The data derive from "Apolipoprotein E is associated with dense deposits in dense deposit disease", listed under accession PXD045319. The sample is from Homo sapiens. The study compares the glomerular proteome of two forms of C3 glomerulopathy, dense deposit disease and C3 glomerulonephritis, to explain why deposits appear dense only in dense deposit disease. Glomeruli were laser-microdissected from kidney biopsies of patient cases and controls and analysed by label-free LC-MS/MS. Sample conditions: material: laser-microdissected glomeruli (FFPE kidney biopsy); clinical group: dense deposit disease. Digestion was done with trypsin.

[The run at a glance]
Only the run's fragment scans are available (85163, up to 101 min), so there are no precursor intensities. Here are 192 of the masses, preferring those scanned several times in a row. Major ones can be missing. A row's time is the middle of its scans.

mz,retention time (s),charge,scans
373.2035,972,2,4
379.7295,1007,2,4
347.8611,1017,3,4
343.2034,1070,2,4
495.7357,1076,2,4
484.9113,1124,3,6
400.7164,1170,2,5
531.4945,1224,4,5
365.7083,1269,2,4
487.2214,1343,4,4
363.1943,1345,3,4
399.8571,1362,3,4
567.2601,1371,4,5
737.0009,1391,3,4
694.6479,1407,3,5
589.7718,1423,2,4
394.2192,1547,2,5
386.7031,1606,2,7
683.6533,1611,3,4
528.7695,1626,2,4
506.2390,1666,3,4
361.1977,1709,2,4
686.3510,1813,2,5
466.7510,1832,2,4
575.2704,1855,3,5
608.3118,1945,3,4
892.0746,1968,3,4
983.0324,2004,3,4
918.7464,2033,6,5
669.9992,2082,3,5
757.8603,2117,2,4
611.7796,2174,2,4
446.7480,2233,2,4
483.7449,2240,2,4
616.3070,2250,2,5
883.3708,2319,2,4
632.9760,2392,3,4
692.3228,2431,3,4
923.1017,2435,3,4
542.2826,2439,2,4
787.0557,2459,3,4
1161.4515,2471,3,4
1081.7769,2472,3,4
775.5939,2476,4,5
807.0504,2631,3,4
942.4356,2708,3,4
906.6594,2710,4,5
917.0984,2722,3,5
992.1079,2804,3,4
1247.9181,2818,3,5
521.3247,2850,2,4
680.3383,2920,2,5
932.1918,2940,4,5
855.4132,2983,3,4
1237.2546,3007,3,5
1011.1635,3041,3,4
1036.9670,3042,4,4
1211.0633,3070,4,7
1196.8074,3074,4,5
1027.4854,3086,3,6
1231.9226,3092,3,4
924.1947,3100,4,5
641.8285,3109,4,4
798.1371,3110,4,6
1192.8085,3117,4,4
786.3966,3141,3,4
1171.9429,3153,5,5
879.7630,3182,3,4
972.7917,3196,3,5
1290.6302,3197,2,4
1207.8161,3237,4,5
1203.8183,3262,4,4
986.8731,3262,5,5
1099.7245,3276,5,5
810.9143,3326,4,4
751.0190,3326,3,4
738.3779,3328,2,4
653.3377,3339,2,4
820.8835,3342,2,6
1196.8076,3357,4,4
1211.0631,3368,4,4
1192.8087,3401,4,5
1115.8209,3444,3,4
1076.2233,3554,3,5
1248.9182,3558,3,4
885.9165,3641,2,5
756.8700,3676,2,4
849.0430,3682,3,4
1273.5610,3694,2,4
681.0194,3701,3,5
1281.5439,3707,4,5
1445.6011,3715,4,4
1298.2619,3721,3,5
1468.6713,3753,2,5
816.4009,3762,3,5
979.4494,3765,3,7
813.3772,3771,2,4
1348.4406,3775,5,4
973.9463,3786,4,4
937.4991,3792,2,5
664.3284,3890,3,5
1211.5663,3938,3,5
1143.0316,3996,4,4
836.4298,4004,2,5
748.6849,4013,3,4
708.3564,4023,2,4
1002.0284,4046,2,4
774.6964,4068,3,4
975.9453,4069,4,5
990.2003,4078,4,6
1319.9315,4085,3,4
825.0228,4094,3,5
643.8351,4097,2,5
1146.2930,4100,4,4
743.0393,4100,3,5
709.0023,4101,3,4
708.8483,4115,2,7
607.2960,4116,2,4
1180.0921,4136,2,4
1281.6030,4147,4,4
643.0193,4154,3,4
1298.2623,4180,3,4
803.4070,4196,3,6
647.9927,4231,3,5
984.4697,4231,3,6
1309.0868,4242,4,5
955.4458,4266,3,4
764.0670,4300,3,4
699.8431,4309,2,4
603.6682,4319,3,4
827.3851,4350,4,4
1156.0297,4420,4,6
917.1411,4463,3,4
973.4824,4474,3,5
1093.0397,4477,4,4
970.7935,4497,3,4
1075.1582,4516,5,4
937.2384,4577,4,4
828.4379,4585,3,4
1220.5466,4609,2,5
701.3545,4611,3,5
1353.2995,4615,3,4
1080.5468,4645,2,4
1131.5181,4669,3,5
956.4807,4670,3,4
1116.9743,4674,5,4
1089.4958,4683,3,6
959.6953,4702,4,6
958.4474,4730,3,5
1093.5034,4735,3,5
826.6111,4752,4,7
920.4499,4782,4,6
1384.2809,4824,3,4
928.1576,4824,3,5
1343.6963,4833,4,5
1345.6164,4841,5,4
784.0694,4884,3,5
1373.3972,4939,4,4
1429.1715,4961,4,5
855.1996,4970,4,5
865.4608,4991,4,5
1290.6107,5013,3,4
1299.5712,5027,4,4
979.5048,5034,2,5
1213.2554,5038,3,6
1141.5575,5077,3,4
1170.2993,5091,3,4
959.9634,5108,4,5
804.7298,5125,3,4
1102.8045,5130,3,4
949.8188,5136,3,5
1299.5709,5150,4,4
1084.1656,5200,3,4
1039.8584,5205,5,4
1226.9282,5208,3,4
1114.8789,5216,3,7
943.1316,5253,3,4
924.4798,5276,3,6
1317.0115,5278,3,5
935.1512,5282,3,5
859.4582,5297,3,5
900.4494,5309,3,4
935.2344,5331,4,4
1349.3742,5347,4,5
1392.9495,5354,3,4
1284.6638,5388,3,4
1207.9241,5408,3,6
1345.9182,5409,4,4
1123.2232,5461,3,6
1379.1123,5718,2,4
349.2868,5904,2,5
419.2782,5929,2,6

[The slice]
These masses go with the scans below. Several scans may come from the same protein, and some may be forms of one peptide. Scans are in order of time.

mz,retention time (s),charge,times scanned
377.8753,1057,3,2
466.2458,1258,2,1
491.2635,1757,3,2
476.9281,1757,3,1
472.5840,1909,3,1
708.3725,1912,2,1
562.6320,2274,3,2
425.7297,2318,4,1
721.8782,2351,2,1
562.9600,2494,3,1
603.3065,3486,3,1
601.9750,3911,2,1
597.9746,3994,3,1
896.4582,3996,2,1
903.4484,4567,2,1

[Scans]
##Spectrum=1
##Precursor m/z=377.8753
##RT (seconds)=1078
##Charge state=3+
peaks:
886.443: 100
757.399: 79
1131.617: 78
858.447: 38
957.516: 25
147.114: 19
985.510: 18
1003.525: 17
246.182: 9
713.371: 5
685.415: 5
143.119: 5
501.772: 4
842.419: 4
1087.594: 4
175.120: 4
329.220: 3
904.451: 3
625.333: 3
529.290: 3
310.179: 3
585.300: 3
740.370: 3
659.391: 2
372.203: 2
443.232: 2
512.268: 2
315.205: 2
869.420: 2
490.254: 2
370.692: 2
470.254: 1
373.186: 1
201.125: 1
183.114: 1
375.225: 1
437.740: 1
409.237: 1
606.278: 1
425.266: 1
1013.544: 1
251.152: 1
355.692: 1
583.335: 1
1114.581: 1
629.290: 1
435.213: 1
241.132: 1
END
Proposed sequence: TRDRLDEVK [very strong]
Assignments:
ion	m/z
y1	147.114
y2	246.182
y3	375.225
y4	490.254
y7^2	437.740
b3	373.186
b4	529.290
b6	757.399
b7	886.443
b8	985.510
y8-NH3	1013.544
b2-NH3	241.132
b6-NH3	740.370
b6-NH3^2	370.692
b7-NH3	869.420
b7-NH3^2	435.213
a7	858.447
a8	957.516
prec-NH3^3	372.203
prec	1131.617

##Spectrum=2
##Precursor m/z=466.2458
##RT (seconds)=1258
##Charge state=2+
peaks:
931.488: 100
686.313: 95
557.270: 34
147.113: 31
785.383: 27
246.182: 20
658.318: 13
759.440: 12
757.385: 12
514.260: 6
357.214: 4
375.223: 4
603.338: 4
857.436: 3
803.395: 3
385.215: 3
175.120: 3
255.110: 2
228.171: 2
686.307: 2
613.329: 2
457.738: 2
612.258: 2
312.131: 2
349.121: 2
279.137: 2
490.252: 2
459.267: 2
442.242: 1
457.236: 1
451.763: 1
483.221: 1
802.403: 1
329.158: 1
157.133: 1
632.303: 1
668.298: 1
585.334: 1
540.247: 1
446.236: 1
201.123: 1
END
Relative to scan 1, this peptide measures about 200.13 Da lighter. Recurring here: that scan's y1, y2, y3 and y4. Shifted by that mass: scan 1's b4 to 329.158 (b2 here), b6 to 557.270 (b4 here), b7 to 686.313 (b5 here), b8 to 785.383 (b6 here).
Proposed sequence: (cam)-DRLDEVK [strong]
Assignments:
ion	m/z
y1	147.113
y2	246.182
y3	375.223
y4	490.252
y5	603.338
y6	759.440
b2	329.158
b3	442.242
b4	557.270
b4^2	279.137
b5	686.313
b6	785.383
y2-H2O	228.171
y3-H2O	357.214
b2-NH3	312.131
b4-NH3	540.247
b5-H2O	668.298
a5	658.318
a6	757.385
prec-NH3^2	457.738
prec	931.488
int. RLDE	514.260

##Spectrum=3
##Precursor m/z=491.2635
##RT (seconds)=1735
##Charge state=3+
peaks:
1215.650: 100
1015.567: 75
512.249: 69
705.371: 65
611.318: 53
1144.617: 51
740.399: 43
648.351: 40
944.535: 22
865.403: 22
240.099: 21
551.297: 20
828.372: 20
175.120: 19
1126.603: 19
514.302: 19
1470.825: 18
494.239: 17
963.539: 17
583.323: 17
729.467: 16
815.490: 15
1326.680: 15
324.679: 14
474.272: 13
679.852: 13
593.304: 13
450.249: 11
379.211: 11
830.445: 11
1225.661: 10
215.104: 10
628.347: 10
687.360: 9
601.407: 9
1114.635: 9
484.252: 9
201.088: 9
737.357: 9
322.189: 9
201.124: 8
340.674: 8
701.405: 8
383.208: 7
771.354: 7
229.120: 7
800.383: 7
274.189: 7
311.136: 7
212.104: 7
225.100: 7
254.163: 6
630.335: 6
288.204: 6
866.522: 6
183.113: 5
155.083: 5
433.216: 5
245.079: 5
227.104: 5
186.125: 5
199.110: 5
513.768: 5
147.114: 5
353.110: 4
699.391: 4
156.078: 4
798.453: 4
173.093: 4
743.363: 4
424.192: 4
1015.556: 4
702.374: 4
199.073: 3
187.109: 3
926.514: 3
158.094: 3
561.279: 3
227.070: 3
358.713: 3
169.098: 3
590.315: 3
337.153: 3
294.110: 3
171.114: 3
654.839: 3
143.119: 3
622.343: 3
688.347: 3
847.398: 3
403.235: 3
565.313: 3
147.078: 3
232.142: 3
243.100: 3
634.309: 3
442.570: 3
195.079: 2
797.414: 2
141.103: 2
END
Proposed sequence: LDEVK(cam)EQVAEVR [weak]
Assignments:
ion	m/z
y1	175.120
y2	274.189
y3	403.235
y4	474.272
y6	701.405
y7	830.445
y8	1015.556
y9	1114.635
y10^2	622.343
y11^2	679.852
b2	229.120
y1-NH3	158.094
y10-H2O	1225.661
a2	201.124

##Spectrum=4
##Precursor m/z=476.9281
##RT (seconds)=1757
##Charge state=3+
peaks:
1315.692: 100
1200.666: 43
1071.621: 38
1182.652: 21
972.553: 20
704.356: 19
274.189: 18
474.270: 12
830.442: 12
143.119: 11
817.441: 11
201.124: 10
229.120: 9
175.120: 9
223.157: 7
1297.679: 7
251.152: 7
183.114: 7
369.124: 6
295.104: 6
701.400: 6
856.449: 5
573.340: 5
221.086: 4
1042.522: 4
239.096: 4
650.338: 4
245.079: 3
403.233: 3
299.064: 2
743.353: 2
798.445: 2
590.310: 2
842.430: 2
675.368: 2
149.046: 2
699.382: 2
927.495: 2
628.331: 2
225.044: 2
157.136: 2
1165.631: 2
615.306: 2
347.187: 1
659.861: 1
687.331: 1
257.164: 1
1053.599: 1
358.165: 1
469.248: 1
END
Proposed sequence: LDEVK(me)EQVAEVR [strong]
Assignments:
ion	m/z
y1	175.120
y2	274.189
y3	403.233
y4	474.270
y5	573.340
y6	701.400
y7	830.442
y8	972.553
y9	1071.621
y10	1200.666
y11	1315.692
b2	229.120
b3	358.165
b7	856.449
y2-NH3	257.164
y10-H2O	1182.652
y11-H2O	1297.679
a2	201.124
int. DE	245.079

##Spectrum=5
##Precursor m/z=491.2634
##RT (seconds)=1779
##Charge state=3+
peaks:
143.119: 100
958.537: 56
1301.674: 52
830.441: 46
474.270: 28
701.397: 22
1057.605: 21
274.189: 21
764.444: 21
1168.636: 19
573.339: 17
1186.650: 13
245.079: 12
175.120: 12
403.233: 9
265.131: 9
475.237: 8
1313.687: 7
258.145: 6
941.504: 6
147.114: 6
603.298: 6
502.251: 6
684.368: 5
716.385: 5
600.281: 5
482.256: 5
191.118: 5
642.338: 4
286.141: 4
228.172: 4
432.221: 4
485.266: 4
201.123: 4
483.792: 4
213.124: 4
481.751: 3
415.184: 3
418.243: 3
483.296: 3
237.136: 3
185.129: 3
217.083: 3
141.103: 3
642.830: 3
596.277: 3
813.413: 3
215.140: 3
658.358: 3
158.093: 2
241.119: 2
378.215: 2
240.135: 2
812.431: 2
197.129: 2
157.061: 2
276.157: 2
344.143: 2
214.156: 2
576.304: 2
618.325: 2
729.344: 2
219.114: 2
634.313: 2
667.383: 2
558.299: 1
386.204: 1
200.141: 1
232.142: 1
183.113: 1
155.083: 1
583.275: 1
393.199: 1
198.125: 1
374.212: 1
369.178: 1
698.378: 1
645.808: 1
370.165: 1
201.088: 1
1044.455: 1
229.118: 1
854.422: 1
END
Compared with scan 4, the neutral mass is about 43.01 Da heavier. Shared peaks include that scan's y1, y2, y3, y4, y5, y6 and y7.
Proposed sequence: (cam)-LDEVKEQVAEVR [strong]
Assignments:
ion	m/z
y1	175.120
y2	274.189
y3	403.233
y4	474.270
y5	573.339
y6	701.397
y7	830.441
y8	958.537
y9	1057.605
y10	1186.650
y11	1301.674
b2	286.141
b3	415.184
b6^2	386.204
y1-NH3	158.093
y6-NH3	684.368
y7-H2O	812.431
y7-NH3	813.413
y8-NH3	941.504
y10-H2O	1168.636
y11-NH3^2	642.830
a1	143.119
a2	258.145
prec-H2O^3	485.266
int. AE	201.088
int. EV-CO	201.123
int. DE-CO	217.083
int. VK	228.172
int. EV	229.118
int. DE	245.079

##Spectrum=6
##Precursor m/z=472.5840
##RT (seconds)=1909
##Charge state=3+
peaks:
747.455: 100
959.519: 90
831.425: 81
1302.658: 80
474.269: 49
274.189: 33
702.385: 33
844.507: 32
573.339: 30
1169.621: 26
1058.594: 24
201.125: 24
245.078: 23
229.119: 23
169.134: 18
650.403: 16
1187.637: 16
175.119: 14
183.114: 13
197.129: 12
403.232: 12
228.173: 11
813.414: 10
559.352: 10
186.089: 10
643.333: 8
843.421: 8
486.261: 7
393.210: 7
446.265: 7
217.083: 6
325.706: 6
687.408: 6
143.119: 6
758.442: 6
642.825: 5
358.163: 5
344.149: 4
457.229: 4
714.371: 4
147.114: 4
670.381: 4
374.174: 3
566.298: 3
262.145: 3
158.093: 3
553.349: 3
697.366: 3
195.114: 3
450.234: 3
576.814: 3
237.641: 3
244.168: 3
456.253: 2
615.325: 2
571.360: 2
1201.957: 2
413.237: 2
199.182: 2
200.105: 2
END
Against scan 5, this peptide measures about 56.04 Da lighter. Shared peaks include scan 5's y1, y2, y3, y4 and y5.
Proposed sequence: LDEVKEQ(deam)VAEVR [very strong]
Assignments:
ion	m/z
y1	175.119
y2	274.189
y3	403.232
y4	474.269
y4^2	237.641
y5	573.339
y6	702.385
y7	831.425
y8	959.519
y9	1058.594
y10	1187.637
y11	1302.658
b2	229.119
b3	358.163
b4	457.229
b6	714.371
b7	843.421
y1-NH3	158.093
y4-H2O	456.253
y7-H2O	813.414
y10-H2O	1169.621
y11-H2O^2	642.825
a2	201.125
int. DE-CO	217.083
int. VK	228.173
int. DE	245.078
int. DEV	344.149
int. EVKE	486.261
y11-H2O^2 isotope	643.333

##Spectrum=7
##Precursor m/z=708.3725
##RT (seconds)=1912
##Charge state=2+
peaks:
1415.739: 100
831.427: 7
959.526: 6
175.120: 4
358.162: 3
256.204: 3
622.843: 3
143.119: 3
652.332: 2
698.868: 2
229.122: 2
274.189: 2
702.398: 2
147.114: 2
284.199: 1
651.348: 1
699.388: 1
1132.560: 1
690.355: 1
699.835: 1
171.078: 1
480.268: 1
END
Same neutral mass as scan 6, at another charge and at about the same time. The peaks in common include that scan's b2, b3, y1, y2, y6, y7 and y8.
Proposed sequence: LDEVKEQ(deam)VAEVR [strong]
Assignments:
ion	m/z
y1	175.120
y2	274.189
y6	702.398
y7	831.427
y8	959.526
y8^2	480.268
b2	229.122
b3	358.162

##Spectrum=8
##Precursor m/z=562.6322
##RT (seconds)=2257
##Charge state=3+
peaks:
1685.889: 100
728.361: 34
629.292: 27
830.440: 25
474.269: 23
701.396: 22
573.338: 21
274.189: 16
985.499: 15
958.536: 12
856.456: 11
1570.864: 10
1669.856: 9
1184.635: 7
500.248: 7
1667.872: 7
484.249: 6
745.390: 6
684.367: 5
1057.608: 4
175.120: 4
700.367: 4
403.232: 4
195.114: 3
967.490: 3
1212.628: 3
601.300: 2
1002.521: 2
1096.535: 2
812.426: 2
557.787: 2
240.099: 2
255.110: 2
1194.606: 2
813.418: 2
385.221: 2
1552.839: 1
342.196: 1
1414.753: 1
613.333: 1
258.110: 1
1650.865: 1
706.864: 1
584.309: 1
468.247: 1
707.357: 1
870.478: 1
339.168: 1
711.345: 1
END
Against scan 5, this peptide measures about 214.11 Da heavier. The peaks in common include scan 5's y2, y3, y4, y5, y6, y7, y8 and y9. Shifted by that mass: that scan's b2 to 500.248 (b4 here), b3 to 629.292 (b5 here).
Proposed sequence: DRLDEVKEQVAEVR [very strong]
Assignments:
ion	m/z
y1	175.120
y2	274.189
y3	403.232
y4	474.269
y5	573.338
y6	701.396
y7	830.440
y8	958.536
y9	1057.608
y12	1414.753
y13	1570.864
b3	385.221
b4	500.248
b5	629.292
b6	728.361
b7	856.456
b8	985.499
b10	1212.628
b12^2	706.864
y6-NH3	684.367
y6-H2O^2	342.196
y7-H2O	812.426
y7-NH3	813.418
y13-H2O	1552.839
b2-NH3	255.110
b8-H2O	967.490
b8-H2O^2	484.249
b9-NH3	1096.535
b10-H2O	1194.606
a5	601.300
a6	700.367
a10	1184.635
prec	1685.889
int. EQ-H2O	240.099
int. EQ	258.110

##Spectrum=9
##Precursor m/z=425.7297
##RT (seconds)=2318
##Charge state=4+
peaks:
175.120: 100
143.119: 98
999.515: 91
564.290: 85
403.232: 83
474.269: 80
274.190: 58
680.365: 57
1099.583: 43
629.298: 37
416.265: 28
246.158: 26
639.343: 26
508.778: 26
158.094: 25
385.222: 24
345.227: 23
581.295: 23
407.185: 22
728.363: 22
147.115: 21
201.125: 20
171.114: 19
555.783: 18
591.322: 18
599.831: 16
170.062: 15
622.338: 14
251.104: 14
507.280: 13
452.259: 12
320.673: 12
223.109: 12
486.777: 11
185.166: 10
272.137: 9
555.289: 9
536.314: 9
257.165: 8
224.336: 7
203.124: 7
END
Compared with scan 8, this peptide measures about 14.01 Da heavier. Shared peaks include scan 8's b3, b5, b6, y1, y2, y3 and y4. Shifted by that mass: scan 8's b8 to 999.515.
Proposed sequence: DRLDEVK(me)EQVAEVR [moderate] / DRLDEVKE(me)QVAEVR [very weak]
The site of the modification is ambiguous.
Assignments, taking the likeliest candidate:
ion	m/z
y1	175.120
y2	274.190
y3	403.232
y4	474.269
y8^2	486.777
y9^2	536.314
b2	272.137
b3	385.222
b5	629.298
b6	728.363
b8	999.515
b9^2	564.290
y1-NH3	158.094
y2-NH3	257.165
b9-H2O^2	555.289
b9-NH3^2	555.783
int. VA-CO	143.119
int. VA	171.114

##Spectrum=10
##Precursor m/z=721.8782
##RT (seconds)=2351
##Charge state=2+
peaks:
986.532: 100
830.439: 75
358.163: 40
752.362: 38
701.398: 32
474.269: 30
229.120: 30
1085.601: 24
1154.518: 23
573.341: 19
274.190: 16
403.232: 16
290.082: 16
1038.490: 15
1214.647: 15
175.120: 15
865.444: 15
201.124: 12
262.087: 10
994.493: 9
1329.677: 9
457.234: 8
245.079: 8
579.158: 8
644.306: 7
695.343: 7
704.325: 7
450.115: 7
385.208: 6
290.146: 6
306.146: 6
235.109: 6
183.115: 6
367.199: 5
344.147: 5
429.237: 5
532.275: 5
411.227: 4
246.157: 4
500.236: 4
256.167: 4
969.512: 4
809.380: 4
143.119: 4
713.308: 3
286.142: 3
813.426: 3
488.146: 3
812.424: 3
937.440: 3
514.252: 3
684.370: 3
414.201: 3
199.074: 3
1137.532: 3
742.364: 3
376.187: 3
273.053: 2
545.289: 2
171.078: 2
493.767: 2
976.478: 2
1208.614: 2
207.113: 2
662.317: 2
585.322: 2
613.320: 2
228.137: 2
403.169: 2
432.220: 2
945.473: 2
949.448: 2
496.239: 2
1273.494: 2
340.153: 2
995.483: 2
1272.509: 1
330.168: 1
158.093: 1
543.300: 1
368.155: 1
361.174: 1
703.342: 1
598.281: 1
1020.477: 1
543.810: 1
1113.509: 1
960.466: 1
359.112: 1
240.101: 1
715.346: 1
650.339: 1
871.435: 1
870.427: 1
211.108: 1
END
Relative to scan 5, this peptide measures about 29.03 Da lighter. Shared peaks include scan 5's y1, y2, y3, y4, y5, y6 and y7.
Proposed sequence: LDEVK(fo)EQVAEVR [strong]
Assignments:
ion	m/z
y1	175.120
y2	274.190
y3	403.232
y4	474.269
y5	573.341
y6	701.398
y7	830.439
y8	986.532
y8^2	493.767
y9	1085.601
y9^2	543.300
y10	1214.647
y11	1329.677
b2	229.120
b3	358.163
b4	457.234
b5	613.320
b6	742.364
b7	870.427
y1-NH3	158.093
y6-NH3	684.370
y7-H2O	812.424
y7-NH3	813.426
y8-NH3	969.512
b2-H2O	211.108
b3-H2O	340.153
a2	201.124
a3	330.168
a4	429.237
int. QV	228.137
int. DE	245.079
int. VK(fo)	256.167
int. K(fo)E	286.142
int. DEV	344.147
int. EVK(fo)-H2O	367.199
int. EVK(fo)	385.208
int. K(fo)EQ	414.201
int. DEVK(fo)	500.236
int. EVK(fo)E	514.252
b7 isotope	871.435

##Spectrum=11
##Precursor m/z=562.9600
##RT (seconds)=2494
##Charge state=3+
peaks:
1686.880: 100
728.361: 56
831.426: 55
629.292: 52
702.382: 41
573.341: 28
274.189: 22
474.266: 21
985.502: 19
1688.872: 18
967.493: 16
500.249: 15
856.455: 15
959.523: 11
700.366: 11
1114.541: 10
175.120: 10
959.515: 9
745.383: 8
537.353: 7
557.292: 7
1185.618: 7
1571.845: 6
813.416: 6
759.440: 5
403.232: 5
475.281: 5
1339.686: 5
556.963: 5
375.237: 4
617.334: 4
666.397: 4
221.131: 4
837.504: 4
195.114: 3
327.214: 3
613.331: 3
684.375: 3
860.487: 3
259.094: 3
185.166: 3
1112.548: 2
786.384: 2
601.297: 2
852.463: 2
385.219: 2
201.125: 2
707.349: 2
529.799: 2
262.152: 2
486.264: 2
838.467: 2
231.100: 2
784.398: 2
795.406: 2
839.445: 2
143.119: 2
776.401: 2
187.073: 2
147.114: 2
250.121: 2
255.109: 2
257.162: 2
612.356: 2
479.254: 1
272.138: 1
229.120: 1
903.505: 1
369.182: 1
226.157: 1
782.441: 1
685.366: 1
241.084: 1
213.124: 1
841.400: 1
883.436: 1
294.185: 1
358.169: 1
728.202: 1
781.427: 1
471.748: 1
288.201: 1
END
Compared with scan 8, this peptide measures about 0.98 Da heavier. Recurring here: scan 8's b6, b7, b8, y1, y2, y3, y4 and y5. Shifted by that mass, divided by the ion's charge: that scan's b12^2 to 707.349, y6 to 702.382, y7 to 831.426, y8 to 959.515, y13 to 1571.845.
Proposed sequence: DRLDEVKEQ(deam)VAEVR [very strong]
Assignments:
ion	m/z
y1	175.120
y2	274.189
y3	403.232
y4	474.266
y5	573.341
y6	702.382
y7	831.426
y8	959.515
y9^2	529.799
y13	1571.845
b2	272.138
b3	385.219
b4	500.249
b5	629.292
b6	728.361
b7	856.455
b8	985.502
b9	1114.541
b12^2	707.349
y2-NH3	257.162
y6-H2O	684.375
y7-H2O	813.416
y8-NH3^2	471.748
b2-NH3	255.109
b8-H2O	967.493
a5	601.297
a6	700.366
prec-H2O^3	556.963
prec-NH3^3	557.292
prec	1686.880
int. LD-CO	201.125
int. LD	229.120
int. EQ(deam)-CO	231.100
int. EQ(deam)-H2O	241.084
int. EQ(deam)	259.094

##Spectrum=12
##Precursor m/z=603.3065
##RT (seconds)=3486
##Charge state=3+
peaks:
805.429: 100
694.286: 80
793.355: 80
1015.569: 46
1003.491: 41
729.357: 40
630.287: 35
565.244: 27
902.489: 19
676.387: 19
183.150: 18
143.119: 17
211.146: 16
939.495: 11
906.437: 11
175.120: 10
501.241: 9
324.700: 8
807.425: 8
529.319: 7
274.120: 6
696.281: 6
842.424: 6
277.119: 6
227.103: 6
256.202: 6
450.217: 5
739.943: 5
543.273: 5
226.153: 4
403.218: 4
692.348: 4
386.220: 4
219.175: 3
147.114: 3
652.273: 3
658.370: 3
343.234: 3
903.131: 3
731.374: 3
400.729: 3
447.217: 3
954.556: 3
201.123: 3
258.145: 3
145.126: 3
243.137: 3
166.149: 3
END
Proposed sequence: LK(me)SWFEPLVEDM(ox)QR [strong]
Assignments:
ion	m/z
y1	175.120
y3	450.217
y4	565.244
y5	694.286
y6	793.355
y7	906.437
y8	1003.491
b2	256.202
b3	343.234
b4	529.319
b5	676.387
b6	805.429
b6^2	403.218
b7	902.489
b8	1015.569
y3-CH4SO	386.220
y4-CH4SO	501.241
y4-H2O^2	274.120
y5-CH4SO	630.287
y6-CH4SO	729.357
y8-CH4SO	939.495
b5-H2O	658.370
int. PL-CO	183.150
int. PL	211.146
int. EP	227.103
int. FE	277.119

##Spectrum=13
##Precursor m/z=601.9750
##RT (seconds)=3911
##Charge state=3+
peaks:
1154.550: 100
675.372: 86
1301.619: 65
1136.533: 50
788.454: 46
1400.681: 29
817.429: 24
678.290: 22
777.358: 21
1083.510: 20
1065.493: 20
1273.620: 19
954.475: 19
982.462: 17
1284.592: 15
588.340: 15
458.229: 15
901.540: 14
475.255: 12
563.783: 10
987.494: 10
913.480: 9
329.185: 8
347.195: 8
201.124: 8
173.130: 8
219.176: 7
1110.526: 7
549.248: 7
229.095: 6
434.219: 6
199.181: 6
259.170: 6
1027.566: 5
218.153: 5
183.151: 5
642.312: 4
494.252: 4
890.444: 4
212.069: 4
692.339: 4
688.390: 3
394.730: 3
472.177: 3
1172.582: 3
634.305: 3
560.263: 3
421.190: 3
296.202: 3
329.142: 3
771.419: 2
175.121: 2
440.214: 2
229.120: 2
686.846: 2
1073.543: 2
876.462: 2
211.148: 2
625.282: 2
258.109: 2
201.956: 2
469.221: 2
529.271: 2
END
Proposed sequence: (+26)-LKSWFEPLVEDMQR [very weak]
Assignments:
ion	m/z
y1	175.121
y3	434.219
y4	549.248
y5	678.290
y6	777.358
y7	890.444
y8	987.494
y8^2	494.252
b5	688.390
b6	817.429
b8	1027.566

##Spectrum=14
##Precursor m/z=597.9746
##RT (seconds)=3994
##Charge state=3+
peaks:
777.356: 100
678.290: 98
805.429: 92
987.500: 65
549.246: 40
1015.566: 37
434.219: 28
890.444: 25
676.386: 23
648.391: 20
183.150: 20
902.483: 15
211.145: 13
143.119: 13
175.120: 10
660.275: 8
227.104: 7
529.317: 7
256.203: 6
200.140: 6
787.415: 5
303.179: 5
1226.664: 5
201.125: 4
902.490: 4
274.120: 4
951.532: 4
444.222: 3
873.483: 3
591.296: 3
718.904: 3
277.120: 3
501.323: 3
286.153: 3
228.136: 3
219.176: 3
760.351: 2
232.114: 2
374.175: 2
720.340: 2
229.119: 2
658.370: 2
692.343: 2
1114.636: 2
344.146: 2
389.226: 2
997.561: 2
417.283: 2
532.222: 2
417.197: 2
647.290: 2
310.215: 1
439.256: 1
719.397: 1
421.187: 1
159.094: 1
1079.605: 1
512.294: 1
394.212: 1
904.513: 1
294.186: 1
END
Against scan 12, the neutral mass is about 16.00 Da lighter. The peaks in common include scan 12's b2, b4, b5, b6, b7, b8 and y1. Shifted by that mass: scan 12's y3 to 434.219, y4 to 549.246, y5 to 678.290, y6 to 777.356, y7 to 890.444.
Proposed sequence: LK(me)SWFEPLVEDMQR [strong]
Assignments:
ion	m/z
y1	175.120
y2	303.179
y3	434.219
y4	549.246
y5	678.290
y6	777.356
y7	890.444
y8	987.500
b2	256.203
b4	529.317
b5	676.386
b6	805.429
b7	902.483
b8	1015.566
b9	1114.636
y2-NH3	286.153
y3-NH3	417.197
y4-NH3	532.222
y5-H2O	660.275
y12-NH3^2	760.351
b4-NH3	512.294
b5-H2O	658.370
b6-H2O	787.415
b6-H2O^2	394.212
b8-H2O	997.561
a4	501.323
a5	648.391
int. PL-CO	183.150
int. VE-CO	201.125
int. PL	211.145
int. EP	227.104
int. VE	229.119
int. SW	274.120
int. FE	277.120
int. PLV	310.215
int. VED	344.146
int. FEP	374.175
int. SWF	421.187
int. EPLV	439.256
imm(W)	159.094

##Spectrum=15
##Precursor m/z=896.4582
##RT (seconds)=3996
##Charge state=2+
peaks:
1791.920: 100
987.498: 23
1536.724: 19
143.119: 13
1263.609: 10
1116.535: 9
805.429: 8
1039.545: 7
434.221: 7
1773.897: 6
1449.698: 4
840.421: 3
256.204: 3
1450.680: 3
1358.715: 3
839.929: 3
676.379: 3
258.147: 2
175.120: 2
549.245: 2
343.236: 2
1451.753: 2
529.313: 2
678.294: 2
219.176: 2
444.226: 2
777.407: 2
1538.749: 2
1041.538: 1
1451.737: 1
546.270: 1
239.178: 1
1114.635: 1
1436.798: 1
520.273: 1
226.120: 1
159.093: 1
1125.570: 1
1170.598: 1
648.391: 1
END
Same neutral mass as scan 14, in a different charge state and at about the same time. Shared peaks include that scan's b5, b6, b9, y1, y3, y4, y5 and y8.
Proposed sequence: LK(me)SWFEPLVEDMQR [strong]
Assignments:
ion	m/z
y1	175.120
y3	434.221
y4	549.245
y5	678.294
y8	987.498
y9	1116.535
y10	1263.609
y11	1449.698
y12	1536.724
y13^2	839.929
b2	256.204
b3	343.236
b4	529.313
b5	676.379
b6	805.429
b9	1114.635
b11	1358.715
b2-NH3	239.178
a5	648.391
prec	1791.920
imm(W)	159.093

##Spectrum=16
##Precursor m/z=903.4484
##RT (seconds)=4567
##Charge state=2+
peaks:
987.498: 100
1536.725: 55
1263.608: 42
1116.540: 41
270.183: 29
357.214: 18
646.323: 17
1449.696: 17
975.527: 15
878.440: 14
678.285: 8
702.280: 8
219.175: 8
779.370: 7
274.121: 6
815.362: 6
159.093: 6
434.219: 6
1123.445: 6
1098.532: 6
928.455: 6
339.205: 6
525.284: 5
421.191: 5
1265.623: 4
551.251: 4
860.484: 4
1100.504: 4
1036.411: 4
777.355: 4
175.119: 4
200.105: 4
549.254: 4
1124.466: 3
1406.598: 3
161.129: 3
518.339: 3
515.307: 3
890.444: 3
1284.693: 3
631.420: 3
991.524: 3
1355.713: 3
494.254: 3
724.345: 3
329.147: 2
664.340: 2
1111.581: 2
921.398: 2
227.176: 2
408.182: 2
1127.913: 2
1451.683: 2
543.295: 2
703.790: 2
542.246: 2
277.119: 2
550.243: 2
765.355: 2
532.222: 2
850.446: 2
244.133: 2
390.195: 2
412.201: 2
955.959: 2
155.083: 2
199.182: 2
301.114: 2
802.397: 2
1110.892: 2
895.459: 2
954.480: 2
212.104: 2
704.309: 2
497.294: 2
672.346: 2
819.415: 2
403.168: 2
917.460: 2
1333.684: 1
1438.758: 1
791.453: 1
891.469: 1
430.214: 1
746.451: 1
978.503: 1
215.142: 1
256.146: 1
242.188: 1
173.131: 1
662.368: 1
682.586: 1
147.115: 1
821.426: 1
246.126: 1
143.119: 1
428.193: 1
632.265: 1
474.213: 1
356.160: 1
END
Relative to scan 14, this peptide measures about 13.98 Da heavier. Recurring here: scan 14's y1, y3, y4, y5, y6, y7 and y8. Moved by the same mass: scan 14's b2 to 270.183, b4 to 543.295, b6 to 819.415.
Proposed sequence: LK(fo)SWFEPLVEDMQR [strong]
Assignments:
ion	m/z
y1	175.119
y3	434.219
y4	549.254
y5	678.285
y6	777.355
y7	890.444
y8	987.498
y8^2	494.254
y9	1116.540
y10	1263.608
y11	1449.696
y12	1536.725
b2	270.183
b3	357.214
b4	543.295
b6	819.415
y4-NH3	532.222
y9-H2O	1098.532
b3-H2O	339.205
b4-H2O	525.284
b5-H2O	672.346
b9-NH3	1111.581
a2	242.188
int. SW-CO	246.126
int. SW	274.121
int. FE	277.119
int. SWF	421.191
imm(W)	159.093

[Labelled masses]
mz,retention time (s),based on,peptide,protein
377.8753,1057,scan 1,TRDRLDEVK,APOE
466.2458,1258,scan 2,(cam)-DRLDEVK,APOE
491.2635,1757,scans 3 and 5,(cam)-LDEVKEQVAEVR,APOE
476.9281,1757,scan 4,LDEVK(me)EQVAEVR,APOE
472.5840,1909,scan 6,LDEVKEQ(deam)VAEVR,APOE
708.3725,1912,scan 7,LDEVKEQ(deam)VAEVR,APOE
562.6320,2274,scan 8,DRLDEVKEQVAEVR,APOE
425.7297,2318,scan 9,DRLDEVK(me)EQVAEVR (site uncertain),APOE
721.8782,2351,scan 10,LDEVK(fo)EQVAEVR,APOE
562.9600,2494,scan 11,DRLDEVKEQ(deam)VAEVR,APOE
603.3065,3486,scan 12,LK(me)SWFEPLVEDM(ox)QR,APOE
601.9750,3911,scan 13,(+26)-LKSWFEPLVEDMQR (only a guess),"APOE, if the peptide is right"
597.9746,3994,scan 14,LK(me)SWFEPLVEDMQR,APOE
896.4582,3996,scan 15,LK(me)SWFEPLVEDMQR,APOE
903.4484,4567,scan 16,LK(fo)SWFEPLVEDMQR,APOE

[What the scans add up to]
- Scans 1, 2, 4, 5, 6, 7, 8, 9, 10, 11, 12, 14, 15 and 16: 5 peptides of Apolipoprotein E (APOE, P02649). These scans cover residues 243-258 and 279-292 of its 317 residues. Scans 3 and 13 may belong here too.